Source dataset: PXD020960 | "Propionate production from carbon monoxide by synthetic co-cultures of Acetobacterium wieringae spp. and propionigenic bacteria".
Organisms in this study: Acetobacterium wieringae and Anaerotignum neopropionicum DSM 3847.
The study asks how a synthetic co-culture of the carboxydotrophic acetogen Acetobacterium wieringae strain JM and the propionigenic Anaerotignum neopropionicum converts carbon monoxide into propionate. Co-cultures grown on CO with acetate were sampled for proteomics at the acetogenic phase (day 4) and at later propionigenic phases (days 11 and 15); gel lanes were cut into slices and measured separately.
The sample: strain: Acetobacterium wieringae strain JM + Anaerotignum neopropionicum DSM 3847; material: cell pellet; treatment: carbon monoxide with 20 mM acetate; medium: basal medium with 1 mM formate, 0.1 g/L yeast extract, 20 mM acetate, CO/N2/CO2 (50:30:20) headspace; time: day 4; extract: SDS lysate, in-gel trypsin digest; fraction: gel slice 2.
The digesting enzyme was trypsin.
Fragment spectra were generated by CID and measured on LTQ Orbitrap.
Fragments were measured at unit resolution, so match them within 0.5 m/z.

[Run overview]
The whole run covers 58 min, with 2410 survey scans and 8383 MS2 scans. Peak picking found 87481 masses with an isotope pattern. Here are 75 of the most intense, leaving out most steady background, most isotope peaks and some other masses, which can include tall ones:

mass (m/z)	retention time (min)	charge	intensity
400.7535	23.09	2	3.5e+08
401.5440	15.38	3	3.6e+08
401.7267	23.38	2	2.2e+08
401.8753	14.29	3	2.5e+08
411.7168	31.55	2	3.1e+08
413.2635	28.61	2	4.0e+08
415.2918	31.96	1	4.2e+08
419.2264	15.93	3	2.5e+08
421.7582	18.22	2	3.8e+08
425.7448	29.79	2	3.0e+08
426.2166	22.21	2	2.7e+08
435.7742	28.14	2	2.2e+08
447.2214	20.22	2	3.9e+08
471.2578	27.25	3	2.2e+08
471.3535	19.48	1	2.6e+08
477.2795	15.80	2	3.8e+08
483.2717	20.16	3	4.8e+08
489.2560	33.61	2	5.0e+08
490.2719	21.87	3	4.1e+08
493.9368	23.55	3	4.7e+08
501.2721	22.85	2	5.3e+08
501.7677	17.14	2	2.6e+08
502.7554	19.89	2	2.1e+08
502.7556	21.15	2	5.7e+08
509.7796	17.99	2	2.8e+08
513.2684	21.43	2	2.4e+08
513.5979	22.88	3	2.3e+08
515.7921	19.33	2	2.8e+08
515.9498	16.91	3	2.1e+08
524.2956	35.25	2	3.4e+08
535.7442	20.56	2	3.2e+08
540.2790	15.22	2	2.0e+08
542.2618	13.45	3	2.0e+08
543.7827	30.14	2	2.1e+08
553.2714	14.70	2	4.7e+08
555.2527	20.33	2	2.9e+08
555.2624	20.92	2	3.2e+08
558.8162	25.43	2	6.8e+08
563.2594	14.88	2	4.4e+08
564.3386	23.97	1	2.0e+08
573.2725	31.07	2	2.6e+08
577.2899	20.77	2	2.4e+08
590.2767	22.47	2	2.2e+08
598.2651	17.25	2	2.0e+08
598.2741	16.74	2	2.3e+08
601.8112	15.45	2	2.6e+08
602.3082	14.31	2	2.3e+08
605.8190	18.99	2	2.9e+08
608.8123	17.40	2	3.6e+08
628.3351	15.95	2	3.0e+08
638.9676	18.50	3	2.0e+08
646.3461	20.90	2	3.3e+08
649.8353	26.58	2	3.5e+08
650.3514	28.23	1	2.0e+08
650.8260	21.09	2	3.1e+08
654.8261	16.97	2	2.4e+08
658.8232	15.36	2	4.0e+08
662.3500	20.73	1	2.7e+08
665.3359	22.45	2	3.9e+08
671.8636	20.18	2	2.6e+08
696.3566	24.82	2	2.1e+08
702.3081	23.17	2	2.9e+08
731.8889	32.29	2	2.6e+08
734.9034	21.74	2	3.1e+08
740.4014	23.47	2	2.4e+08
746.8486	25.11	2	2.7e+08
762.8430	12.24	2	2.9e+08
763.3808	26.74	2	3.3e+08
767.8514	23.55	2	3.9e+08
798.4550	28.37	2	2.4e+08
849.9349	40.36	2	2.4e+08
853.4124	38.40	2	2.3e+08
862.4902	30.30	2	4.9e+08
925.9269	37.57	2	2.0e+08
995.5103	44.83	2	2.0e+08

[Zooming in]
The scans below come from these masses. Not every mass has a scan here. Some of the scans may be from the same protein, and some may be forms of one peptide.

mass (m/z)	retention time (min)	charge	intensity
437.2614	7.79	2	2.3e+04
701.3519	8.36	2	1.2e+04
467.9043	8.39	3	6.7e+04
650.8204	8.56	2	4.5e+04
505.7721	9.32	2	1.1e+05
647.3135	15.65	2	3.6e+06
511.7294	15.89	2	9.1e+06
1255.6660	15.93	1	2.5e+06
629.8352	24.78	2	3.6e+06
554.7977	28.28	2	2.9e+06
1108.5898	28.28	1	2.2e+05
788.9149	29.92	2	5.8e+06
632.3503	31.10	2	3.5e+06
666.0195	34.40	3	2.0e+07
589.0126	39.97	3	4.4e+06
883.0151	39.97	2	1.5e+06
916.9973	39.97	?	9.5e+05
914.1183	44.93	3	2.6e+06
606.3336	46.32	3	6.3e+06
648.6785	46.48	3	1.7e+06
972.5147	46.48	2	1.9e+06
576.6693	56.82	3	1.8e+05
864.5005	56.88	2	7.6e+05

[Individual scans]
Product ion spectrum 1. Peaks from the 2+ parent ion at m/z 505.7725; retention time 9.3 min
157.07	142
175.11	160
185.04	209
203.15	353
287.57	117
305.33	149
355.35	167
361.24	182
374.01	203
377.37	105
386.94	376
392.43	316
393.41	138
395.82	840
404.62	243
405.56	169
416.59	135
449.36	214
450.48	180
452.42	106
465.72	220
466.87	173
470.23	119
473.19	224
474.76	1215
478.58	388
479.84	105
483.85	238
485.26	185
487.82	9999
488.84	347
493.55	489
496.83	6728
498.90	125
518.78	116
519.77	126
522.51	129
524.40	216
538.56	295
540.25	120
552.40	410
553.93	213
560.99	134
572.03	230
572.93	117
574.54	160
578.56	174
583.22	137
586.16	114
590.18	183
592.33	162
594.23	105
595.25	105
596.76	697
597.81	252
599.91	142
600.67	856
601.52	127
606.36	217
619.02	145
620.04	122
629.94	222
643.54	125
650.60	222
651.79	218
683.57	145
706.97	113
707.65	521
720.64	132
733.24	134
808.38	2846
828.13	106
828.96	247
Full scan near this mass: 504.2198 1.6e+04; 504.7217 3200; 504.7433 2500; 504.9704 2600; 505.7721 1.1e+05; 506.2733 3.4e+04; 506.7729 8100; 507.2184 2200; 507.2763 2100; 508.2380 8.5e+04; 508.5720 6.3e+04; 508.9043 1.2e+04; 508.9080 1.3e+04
Candidates, best first: {"TTTTTISSAK": "speculative"}
What each peak is: 496.83 (precursor-H2O^2) | 808.38 (y8) | 395.82 (y8-H2O^2) | 707.65 (y7) | 203.15 (b2) | 392.43 (y4) | 606.36 (y6)

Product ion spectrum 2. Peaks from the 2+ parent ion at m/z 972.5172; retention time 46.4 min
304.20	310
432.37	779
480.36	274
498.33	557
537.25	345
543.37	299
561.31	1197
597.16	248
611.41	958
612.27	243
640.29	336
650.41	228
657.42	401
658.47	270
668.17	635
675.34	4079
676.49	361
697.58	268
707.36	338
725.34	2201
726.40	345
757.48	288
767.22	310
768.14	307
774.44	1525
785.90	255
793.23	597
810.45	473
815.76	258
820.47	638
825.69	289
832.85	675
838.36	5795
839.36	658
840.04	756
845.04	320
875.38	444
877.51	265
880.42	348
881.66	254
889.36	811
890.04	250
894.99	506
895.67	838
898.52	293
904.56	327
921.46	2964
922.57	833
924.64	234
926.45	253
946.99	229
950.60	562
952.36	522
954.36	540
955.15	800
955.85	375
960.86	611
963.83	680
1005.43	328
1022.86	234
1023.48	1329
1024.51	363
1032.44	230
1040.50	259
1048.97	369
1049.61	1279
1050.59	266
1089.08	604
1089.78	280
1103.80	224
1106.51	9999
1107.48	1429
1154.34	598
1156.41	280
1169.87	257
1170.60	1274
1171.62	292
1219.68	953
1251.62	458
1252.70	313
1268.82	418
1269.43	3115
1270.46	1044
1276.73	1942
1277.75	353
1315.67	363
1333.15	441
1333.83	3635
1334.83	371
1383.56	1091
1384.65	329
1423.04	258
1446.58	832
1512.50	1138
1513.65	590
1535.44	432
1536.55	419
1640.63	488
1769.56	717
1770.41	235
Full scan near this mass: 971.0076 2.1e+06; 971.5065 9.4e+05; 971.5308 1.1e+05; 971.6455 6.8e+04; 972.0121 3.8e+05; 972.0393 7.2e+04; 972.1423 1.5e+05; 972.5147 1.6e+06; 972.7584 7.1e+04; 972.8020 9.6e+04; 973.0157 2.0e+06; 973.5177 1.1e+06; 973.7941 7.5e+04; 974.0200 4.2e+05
Candidates, best first: {"AAIELLGGIGQFVNEQER": "firm"}
What each peak is: 1106.51 (y9) | 838.36 (b9) | 675.34 (y5) | 1333.83 (y12) | 1269.43 (b13) | 921.46 (y7) | 725.34 (b8) | 1276.73 (y11) | 774.44 (y6) | 1107.48 (y9 M+1) | 1023.48 (b11) | 1049.61 (y8) | 1170.60 (b12) | 561.31 (y4) | 1383.56 (b14) | 1270.46 (b13 M+1) | 611.41 (b6) | 1219.68 (y10) | 895.67 (b10) | 922.57 (y7 M+1) | 1446.58 (y13) | 432.37 (y3) | 839.36 (b9 M+1) | 820.47 (b9-H2O) | 498.33 (b5) | 1334.83 (y12 M+1) | 1315.67 (y12-H2O) | 1024.51 (b11 M+1) | 676.49 (y5 M+1) | 1277.75 (y11 M+1) | 726.40 (b8 M+1) | 707.36 (b8-H2O) | 1384.65 (b14 M+1) | 304.20 (y2) | 543.37 (y4-H2O) | 1171.62 (b12 M+1) | 480.36 (b5-H2O) | 697.58 (a8) | 1050.59 (y8 M+1) | 877.51 (b10-H2O) | 612.27 (b6 M+1) | 1032.44 (y8-NH3) | 650.41 (b7-H2O)

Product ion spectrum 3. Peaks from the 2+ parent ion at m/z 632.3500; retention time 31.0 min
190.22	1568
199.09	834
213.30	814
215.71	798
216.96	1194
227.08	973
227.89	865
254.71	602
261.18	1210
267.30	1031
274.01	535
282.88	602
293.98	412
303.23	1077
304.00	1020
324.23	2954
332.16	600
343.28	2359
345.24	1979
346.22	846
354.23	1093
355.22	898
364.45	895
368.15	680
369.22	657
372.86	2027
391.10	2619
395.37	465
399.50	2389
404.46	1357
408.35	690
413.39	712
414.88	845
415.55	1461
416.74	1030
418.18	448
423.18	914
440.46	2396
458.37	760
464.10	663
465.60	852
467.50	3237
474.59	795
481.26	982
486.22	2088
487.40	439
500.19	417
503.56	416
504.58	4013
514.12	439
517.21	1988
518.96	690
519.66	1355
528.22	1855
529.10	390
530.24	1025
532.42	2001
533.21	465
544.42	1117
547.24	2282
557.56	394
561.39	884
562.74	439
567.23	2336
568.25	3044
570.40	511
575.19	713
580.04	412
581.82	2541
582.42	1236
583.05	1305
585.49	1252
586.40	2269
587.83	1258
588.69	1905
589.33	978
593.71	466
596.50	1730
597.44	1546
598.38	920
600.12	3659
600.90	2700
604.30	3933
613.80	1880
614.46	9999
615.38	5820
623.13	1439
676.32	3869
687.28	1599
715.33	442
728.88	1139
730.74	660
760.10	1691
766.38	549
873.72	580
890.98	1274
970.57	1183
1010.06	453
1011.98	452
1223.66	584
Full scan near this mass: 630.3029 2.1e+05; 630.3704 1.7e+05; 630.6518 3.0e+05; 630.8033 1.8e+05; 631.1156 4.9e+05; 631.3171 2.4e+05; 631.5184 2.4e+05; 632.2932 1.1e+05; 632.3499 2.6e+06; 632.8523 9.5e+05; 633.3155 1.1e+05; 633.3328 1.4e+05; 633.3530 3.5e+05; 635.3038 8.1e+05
Candidates, best first: unidentified

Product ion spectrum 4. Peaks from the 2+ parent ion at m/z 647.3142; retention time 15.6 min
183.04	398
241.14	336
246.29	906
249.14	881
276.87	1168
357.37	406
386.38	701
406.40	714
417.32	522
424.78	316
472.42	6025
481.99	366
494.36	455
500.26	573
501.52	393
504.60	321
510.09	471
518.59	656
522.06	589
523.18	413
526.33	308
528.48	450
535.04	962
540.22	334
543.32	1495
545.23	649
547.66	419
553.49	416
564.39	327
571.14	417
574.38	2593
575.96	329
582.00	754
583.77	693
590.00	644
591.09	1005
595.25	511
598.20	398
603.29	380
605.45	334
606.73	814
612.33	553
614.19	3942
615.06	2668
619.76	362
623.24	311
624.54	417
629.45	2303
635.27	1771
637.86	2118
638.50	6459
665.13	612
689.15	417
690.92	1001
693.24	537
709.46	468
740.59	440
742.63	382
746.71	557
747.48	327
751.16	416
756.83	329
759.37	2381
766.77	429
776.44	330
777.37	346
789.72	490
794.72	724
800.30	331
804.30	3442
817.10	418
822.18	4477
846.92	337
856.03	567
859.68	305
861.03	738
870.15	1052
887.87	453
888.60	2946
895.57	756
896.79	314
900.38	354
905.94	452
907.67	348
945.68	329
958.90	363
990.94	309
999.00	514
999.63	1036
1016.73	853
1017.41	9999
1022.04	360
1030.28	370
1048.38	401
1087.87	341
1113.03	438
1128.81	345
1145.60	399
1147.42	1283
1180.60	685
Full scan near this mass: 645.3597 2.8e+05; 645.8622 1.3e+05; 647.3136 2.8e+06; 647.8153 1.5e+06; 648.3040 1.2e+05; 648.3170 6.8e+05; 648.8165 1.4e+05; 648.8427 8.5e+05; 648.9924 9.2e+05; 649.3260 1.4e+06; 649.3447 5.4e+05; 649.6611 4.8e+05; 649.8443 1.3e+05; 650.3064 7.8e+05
Candidates, best first: {"IYEEDTAPEVK": "firm"}
What each peak is: 1017.41 (y9) | 638.50 (precursor-H2O^2) | 472.42 (y4) | 822.18 (b7) | 804.30 (b7-H2O) | 888.60 (y8) | 759.37 (y7) | 543.32 (y5) | 1147.42 (b10) | 276.87 (b2) | 591.09 (y10^2) | 535.04 (b4) | 246.29 (y2) | 249.14 (a2) | 1180.60 (y10) | 751.16 (b6) | 1048.38 (b9)

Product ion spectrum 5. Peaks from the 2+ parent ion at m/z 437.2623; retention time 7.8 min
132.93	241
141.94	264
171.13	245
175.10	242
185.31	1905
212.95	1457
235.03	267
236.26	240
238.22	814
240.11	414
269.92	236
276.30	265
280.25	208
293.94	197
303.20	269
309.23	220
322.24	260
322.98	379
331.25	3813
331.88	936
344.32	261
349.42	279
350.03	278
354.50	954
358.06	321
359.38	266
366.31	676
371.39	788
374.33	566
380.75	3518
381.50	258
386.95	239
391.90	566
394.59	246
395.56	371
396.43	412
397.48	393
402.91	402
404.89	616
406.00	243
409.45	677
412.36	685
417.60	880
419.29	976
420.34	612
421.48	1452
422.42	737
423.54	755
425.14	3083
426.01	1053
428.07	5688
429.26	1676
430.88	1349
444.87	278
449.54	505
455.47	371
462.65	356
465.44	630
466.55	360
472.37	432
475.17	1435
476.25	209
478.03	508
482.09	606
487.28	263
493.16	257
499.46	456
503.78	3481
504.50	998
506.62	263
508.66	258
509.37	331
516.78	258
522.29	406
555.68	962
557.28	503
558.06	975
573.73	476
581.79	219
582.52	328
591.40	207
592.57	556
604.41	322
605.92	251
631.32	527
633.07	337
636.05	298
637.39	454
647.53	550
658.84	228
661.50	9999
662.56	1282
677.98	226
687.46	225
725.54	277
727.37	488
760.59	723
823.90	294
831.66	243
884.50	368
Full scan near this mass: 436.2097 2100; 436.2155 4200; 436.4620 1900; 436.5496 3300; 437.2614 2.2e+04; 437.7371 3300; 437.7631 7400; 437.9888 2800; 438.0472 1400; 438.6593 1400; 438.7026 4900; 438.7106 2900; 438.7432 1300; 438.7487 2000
Candidates, best first: {"LVGETAKR": "good"}
What each peak is: 661.50 (y6) | 428.07 (precursor-H2O^2) | 331.25 (y6^2) | 380.75 (y7^2) | 185.31 (a2) | 212.95 (b2) | 475.17 (y4) | 662.56 (y6 M+1) | 238.22 (y4^2) | 303.20 (y2) | 175.10 (y1) | 476.25 (y4 M+1)

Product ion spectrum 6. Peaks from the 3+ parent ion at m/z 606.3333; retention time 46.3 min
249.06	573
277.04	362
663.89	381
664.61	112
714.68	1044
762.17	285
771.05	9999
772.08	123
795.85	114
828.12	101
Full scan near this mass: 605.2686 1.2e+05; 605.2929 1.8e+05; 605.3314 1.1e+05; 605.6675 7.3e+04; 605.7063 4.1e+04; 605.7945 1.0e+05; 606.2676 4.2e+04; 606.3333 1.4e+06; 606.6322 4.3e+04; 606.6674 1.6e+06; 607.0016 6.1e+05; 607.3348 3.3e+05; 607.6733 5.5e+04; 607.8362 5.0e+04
Candidates, best first: {"YIITPGIFEVLEHTGK": "tentative"}
What each peak is: 771.05 (y14^2) | 714.68 (y13^2) | 249.06 (a2) | 663.89 (y12^2) | 277.04 (b2) | 762.17 (y14-H2O^2)

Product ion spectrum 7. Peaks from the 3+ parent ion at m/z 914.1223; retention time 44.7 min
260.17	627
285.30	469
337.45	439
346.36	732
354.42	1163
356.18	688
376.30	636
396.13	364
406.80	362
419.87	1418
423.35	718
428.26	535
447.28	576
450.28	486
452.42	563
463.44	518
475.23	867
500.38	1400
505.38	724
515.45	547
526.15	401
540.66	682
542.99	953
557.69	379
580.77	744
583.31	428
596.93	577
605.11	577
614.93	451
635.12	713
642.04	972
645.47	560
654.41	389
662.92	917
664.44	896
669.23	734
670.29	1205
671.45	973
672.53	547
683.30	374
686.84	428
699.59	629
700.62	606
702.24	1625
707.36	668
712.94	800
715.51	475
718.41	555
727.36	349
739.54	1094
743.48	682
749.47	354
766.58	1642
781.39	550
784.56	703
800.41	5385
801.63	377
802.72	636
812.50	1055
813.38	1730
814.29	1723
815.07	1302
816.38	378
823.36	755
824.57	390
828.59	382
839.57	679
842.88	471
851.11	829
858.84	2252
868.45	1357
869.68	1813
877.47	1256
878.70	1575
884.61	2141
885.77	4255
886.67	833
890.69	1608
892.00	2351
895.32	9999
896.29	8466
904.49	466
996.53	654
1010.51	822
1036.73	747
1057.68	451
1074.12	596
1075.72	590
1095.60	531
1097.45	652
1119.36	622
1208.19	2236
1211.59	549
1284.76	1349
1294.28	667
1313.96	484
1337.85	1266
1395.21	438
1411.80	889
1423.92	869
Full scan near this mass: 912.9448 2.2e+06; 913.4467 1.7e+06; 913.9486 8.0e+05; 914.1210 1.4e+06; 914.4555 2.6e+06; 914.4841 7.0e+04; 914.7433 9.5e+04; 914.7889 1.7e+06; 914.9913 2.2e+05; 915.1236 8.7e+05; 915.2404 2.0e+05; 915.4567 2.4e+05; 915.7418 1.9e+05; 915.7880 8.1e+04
Candidates, best first: unknown

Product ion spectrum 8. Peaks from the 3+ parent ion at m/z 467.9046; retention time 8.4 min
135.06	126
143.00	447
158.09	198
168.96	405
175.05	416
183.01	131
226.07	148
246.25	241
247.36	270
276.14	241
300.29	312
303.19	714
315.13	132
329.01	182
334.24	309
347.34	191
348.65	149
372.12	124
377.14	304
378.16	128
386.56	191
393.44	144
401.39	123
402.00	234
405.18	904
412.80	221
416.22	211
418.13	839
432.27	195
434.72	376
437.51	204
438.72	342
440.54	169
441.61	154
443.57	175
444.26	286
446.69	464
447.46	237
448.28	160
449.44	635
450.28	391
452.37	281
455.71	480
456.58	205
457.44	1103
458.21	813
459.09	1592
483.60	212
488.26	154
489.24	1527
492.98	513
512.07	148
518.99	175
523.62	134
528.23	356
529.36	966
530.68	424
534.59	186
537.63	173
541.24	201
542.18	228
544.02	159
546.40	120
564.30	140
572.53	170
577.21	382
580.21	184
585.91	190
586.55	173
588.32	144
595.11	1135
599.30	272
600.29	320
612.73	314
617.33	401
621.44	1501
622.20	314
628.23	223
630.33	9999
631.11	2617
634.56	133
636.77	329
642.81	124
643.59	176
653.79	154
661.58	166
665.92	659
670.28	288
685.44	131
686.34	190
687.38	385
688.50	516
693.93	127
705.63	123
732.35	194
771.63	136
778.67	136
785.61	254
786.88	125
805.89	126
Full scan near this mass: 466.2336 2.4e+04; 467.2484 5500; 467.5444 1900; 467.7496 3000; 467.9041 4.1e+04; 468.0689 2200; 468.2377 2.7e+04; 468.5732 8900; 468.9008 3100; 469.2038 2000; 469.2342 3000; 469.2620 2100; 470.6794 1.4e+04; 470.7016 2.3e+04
Candidates, best first: {"AAADKAAADQAAAEK": "firm"}
What each peak is: 630.33 (y13^2) | 489.24 (y5) | 621.44 (y13-H2O^2) | 595.11 (y12^2) | 457.44 (b10^2) | 418.13 (y4) | 665.92 (y14^2) | 143.00 (b2) | 617.33 (y6) | 670.28 (b8) | 276.14 (y2)

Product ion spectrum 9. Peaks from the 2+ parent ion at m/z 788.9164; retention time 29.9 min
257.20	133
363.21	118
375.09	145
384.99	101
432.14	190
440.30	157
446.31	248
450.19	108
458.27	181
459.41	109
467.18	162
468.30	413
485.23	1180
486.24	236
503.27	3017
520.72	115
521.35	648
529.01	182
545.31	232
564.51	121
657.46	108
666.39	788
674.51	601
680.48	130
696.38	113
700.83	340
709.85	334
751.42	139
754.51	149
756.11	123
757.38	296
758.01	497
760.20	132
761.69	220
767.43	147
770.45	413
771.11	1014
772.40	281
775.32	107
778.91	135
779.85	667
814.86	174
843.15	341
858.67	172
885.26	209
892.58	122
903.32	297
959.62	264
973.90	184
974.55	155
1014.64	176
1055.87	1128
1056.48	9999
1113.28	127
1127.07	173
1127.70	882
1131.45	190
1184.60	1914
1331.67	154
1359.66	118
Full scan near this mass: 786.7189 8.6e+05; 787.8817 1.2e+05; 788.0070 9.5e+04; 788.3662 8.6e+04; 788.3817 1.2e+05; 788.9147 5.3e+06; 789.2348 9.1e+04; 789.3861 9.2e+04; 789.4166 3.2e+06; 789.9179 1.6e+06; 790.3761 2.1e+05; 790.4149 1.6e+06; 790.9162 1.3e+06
Candidates, best first: {"GTSFGAPTAIEVEVAK": "firm"}
What each peak is: 1056.48 (y10) | 503.27 (b6-H2O) | 1184.60 (y12) | 1127.70 (y11) | 666.39 (y13^2) | 779.85 (precursor-H2O^2) | 521.35 (b6) | 674.51 (y6) | 770.45 (y7-NH3) | 709.85 (y14^2) | 903.32 (b10) | 772.40 (b9-H2O) | 959.62 (y9) | 446.31 (y4) | 545.31 (y5)

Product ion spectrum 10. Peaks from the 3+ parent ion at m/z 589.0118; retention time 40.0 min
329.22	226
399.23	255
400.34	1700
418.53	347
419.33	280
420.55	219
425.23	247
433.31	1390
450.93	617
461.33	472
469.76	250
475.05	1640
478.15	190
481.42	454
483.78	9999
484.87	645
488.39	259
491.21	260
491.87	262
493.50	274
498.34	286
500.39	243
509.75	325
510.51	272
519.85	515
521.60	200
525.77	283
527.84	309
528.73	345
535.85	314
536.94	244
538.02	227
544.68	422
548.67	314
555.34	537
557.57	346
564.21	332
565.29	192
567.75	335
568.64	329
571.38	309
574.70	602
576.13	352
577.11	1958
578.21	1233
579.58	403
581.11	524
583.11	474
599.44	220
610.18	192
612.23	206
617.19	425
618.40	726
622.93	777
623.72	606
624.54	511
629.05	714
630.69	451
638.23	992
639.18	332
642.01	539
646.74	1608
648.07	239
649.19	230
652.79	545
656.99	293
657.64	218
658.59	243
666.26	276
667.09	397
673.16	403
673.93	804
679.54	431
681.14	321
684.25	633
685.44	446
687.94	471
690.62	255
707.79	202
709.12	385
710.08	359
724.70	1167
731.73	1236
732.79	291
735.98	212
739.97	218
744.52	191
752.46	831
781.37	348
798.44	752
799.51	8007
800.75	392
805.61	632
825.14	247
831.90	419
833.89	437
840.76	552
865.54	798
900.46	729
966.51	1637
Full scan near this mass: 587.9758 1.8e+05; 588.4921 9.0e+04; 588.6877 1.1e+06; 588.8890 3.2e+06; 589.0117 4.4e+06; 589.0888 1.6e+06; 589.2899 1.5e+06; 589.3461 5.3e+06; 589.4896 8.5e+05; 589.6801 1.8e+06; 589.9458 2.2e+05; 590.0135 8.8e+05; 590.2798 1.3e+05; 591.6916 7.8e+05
Candidates, best first: {"DGRPVINLTPTIDILK": "firm"}
What each peak is: 483.78 (b9^2) | 799.51 (y7) | 400.34 (y7^2) | 475.05 (b9-H2O^2) | 966.51 (b9) | 433.31 (b8^2) | 638.23 (b6) | 752.46 (b7) | 865.54 (b8) | 900.46 (y8) | 639.18 (b6 M+1) | 488.39 (y4) | 329.22 (b3)

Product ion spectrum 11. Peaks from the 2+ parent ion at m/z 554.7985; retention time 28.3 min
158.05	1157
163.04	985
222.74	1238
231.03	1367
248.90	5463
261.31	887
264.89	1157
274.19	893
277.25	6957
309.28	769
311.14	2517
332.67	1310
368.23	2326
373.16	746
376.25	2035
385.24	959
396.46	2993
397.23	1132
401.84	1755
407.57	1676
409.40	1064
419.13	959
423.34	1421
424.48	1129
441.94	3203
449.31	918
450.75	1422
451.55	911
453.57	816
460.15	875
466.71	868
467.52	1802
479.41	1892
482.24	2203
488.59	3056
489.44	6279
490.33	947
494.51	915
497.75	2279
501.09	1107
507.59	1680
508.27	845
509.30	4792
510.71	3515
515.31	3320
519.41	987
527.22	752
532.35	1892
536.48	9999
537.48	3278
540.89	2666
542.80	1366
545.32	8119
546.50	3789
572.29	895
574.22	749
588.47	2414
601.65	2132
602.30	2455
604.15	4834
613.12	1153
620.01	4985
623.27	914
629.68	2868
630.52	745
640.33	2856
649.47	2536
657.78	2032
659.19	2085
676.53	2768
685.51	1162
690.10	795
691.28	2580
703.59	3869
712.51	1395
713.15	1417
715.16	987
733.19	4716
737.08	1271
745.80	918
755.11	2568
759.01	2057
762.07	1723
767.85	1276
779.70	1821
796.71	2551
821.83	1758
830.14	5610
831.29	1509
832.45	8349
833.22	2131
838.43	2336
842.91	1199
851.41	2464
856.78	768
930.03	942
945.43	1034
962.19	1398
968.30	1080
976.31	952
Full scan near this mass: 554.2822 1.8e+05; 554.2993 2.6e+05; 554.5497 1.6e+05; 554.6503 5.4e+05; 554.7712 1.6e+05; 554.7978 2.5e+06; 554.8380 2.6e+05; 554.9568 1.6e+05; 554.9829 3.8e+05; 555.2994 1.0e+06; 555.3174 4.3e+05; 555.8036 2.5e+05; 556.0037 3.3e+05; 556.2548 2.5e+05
Candidates, best first: {"YLETLLNDK": "firm"}
What each peak is: 832.45 (y7) | 277.25 (b2) | 489.44 (y4) | 703.59 (y6) | 602.30 (y5 or b5-H2O) | 376.25 (y3) | 945.43 (y8 or b8-NH3) | 490.33 (y4 M+1)

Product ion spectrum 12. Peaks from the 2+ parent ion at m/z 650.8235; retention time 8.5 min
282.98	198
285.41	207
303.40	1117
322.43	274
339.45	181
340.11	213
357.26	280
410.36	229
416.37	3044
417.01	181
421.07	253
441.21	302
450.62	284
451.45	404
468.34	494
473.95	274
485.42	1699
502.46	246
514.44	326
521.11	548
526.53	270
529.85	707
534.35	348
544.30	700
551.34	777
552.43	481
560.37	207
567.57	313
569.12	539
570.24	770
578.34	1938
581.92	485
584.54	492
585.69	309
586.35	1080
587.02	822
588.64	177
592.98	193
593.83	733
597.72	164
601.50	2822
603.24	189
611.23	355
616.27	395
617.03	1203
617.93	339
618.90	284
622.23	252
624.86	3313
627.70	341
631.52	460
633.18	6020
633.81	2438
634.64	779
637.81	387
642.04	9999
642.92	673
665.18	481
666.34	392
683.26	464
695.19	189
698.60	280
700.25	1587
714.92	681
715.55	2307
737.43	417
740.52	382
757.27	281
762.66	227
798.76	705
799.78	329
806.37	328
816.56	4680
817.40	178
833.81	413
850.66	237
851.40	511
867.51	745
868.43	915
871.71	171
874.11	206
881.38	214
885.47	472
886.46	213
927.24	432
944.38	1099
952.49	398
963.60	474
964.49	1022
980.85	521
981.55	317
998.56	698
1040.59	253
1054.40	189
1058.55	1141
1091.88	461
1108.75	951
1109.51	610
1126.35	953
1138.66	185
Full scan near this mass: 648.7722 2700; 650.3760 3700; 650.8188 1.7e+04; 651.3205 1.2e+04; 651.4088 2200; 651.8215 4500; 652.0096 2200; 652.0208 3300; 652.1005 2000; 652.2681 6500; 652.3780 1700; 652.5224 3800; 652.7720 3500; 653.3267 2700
Candidates, best first: {"GANNQTNGQLQR": "firm"}
What each peak is: 642.04 (precursor-H2O^2) | 816.56 (y7) | 416.37 (y3) | 601.50 (y5) | 715.55 (y6) | 485.42 (b5) | 700.25 (b7) | 1058.55 (y9) | 303.40 (y2) | 944.38 (y8) | 586.35 (b6) | 1108.75 (b11-H2O) | 868.43 (b9-NH3) | 587.02 (y10^2) | 867.51 (b9-H2O) | 544.30 (y4) | 998.56 (b10) | 468.34 (b5-NH3) | 885.47 (b9) | 981.55 (b10-NH3) | 357.26 (b4) | 1040.59 (y9-H2O) | 886.46 (b9 M+1) | 817.40 (y7 M+1)

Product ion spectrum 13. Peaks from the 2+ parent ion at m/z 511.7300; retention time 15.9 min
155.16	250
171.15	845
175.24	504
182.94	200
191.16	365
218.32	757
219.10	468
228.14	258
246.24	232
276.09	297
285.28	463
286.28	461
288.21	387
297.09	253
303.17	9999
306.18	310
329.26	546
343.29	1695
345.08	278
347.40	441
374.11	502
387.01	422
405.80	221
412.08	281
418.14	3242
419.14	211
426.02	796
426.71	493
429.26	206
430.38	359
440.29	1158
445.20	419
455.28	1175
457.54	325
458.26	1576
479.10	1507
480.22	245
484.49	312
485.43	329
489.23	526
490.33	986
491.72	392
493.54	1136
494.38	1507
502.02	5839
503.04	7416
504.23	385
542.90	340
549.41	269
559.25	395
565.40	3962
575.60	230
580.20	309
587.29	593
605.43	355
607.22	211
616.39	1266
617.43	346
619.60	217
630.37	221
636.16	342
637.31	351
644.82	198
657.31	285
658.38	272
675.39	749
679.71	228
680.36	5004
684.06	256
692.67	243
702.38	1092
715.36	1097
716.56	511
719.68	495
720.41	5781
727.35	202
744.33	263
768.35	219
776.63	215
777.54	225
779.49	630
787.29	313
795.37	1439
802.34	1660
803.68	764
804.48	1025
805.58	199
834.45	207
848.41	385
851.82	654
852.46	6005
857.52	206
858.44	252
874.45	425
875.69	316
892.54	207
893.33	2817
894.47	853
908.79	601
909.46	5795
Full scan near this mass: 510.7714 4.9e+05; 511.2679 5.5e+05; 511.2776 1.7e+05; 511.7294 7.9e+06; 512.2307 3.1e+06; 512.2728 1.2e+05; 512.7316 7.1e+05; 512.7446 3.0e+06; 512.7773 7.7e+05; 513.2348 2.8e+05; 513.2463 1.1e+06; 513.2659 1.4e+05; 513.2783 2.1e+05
Candidates, best first: {"LGGDDFDQR": "firm"}
What each peak is: 303.17 (y2) | 503.04 (precursor-H2O^2) | 852.46 (y7) | 909.46 (y8) | 720.41 (b7) | 680.36 (y5) | 565.40 (y4) | 418.14 (y3) | 343.29 (b4) | 458.26 (b5) | 795.37 (y6) | 455.28 (y8^2) | 440.29 (b5-H2O) | 702.38 (b7-H2O) | 171.15 (b2) | 587.29 (b6-H2O) | 175.24 (y1) | 285.28 (y2-H2O) | 848.41 (b8) | 605.43 (b6) | 228.14 (b3) | 419.14 (y3 M+1) | 834.45 (y7-H2O)

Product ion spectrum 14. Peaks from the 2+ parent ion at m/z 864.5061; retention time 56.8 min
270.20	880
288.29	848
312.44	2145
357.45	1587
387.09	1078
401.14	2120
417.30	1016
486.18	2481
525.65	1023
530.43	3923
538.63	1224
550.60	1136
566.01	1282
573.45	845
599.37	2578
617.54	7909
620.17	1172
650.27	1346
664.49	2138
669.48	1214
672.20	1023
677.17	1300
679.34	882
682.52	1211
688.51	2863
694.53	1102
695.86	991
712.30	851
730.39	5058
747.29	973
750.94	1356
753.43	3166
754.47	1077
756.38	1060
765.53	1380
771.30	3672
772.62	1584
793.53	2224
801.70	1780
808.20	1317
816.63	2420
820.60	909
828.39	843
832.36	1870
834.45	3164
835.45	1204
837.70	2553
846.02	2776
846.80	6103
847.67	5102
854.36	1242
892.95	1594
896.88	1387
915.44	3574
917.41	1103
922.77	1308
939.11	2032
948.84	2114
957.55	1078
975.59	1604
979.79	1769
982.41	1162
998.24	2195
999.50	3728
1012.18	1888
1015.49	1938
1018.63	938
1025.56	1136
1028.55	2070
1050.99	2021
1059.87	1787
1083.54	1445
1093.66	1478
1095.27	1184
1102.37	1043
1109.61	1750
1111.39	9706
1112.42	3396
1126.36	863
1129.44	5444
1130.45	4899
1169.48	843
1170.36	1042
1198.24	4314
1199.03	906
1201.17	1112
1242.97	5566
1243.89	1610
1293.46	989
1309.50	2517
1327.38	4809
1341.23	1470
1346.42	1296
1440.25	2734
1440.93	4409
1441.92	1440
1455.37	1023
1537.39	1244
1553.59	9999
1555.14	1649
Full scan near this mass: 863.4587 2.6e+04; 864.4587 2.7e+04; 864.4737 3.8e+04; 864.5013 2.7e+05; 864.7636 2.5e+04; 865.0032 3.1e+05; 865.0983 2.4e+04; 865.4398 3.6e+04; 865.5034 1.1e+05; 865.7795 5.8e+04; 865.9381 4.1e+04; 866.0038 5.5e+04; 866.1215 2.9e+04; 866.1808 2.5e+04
Candidates, best first: {"SGEIVLTANIISELIR": "good"}
What each peak is: 1553.59 (b15) | 1111.39 (b11) | 617.54 (y5) | 1242.97 (y11) | 1129.44 (y10) | 730.39 (y6) | 1130.45 (y10 M+1) | 1327.38 (b13) | 1440.93 (b14) | 530.43 (y4) | 771.30 (b8) | 1112.42 (b11 M+1) | 753.43 (b8-H2O) | 599.37 (b6) | 486.18 (b5) | 401.14 (y3) | 1028.55 (y9) | 1243.89 (y11 M+1) | 1441.92 (b14 M+1) | 387.09 (b4) | 957.55 (y8) | 754.47 (b8-H2O M+1) | 270.20 (y2-H2O) | 288.29 (y2)

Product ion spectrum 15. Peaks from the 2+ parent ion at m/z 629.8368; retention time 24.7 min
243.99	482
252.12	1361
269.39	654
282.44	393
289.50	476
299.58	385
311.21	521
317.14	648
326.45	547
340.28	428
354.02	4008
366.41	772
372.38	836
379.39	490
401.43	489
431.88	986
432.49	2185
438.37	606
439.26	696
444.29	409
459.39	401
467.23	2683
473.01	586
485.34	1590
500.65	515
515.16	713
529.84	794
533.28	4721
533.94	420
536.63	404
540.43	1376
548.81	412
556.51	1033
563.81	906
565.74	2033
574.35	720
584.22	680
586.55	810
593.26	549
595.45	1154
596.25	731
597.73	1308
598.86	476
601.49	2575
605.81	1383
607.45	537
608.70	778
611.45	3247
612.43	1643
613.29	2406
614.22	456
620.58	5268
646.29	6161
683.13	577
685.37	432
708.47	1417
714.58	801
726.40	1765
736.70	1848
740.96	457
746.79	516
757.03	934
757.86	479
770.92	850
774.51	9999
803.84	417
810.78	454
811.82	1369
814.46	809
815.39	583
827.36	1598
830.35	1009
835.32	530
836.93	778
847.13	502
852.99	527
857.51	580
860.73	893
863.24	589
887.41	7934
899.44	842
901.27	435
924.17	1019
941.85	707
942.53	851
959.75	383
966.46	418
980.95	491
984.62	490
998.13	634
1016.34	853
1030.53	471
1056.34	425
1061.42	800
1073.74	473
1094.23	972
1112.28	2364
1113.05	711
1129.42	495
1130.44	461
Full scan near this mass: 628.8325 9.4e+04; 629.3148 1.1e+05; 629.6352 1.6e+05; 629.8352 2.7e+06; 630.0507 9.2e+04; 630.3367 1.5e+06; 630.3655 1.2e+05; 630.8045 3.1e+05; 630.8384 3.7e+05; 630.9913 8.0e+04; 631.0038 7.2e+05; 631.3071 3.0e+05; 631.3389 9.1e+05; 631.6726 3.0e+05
Candidates, best first: {"GAGGEIQLTDGLK": "firm"}
What each peak is: 774.51 (y7) | 887.41 (y8) | 646.29 (y6) | 620.58 (precursor-H2O^2) | 533.28 (y5) | 354.02 (b5-H2O) | 467.23 (b6-H2O) | 601.49 (y12^2) | 613.29 (b7) | 565.74 (y11^2) | 726.40 (b8) | 827.36 (b9) | 485.34 (b6) | 708.47 (b8-H2O) | 1016.34 (y9) | 942.53 (b10) | 372.38 (b5) | 317.14 (y3) | 614.22 (b7 M+1)

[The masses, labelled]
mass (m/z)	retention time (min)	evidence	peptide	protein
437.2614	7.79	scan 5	LVGETAKR	dnaK
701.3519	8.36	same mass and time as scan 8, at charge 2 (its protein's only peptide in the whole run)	AAADKAAADQAAAEK	Uncharacterized protein (A0A5D0WQP5) (rests on one peptide)
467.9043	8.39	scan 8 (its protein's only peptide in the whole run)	AAADKAAADQAAAEK	Uncharacterized protein (A0A5D0WQP5) (rests on one peptide)
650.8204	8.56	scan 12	GANNQTNGQLQR	VCBS repeat-containing protein (A0ABY6HFF3)
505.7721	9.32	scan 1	TTTTTISSAK (only a guess)	VCBS repeat-containing protein (A0ABY6HFF3), if the peptide is right
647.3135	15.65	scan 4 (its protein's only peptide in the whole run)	IYEEDTAPEVK	DUF2284 domain-containing protein (A0A5D0WJJ1) (rests on one peptide)
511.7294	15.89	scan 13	LGGDDFDQR	dnaK
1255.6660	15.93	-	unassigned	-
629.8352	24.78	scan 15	GAGGEIQLTDGLK	galU
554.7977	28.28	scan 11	YLETLLNDK	galU
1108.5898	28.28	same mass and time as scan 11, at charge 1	YLETLLNDK	galU
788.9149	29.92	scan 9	GTSFGAPTAIEVEVAK	hemL
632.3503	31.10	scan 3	unassigned	-
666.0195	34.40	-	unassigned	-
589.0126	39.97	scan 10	DGRPVINLTPTIDILK	coaBC
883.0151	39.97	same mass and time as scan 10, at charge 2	DGRPVINLTPTIDILK	coaBC
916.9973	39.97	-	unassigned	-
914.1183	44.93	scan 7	unassigned	-
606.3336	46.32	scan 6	YIITPGIFEVLEHTGK (uncertain)	galU, if the peptide is right
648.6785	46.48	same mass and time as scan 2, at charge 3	AAIELLGGIGQFVNEQER	Ferredoxin (A0ABY6HCS3)
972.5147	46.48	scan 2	AAIELLGGIGQFVNEQER	Ferredoxin (A0ABY6HCS3)
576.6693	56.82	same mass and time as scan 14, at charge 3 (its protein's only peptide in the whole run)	SGEIVLTANIISELIR	dnaN (rests on one peptide)
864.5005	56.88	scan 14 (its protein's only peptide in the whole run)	SGEIVLTANIISELIR	dnaN (rests on one peptide)

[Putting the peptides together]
- Scans 5 and 13: 2 peptides of Chaperone protein DnaK (dnaK, A0A136WDK1, Anaerotignum neopropionicum). These scans cover residues 49-56 and 198-206 of its 610 residues.
- Scans 11 and 15: 2 peptides of UTP--glucose-1-phosphate uridylyltransferase (galU, A0ABY6HHN3). These scans cover residues 224-236 and 283-291 of its 291 residues. Scan 6 may belong here too.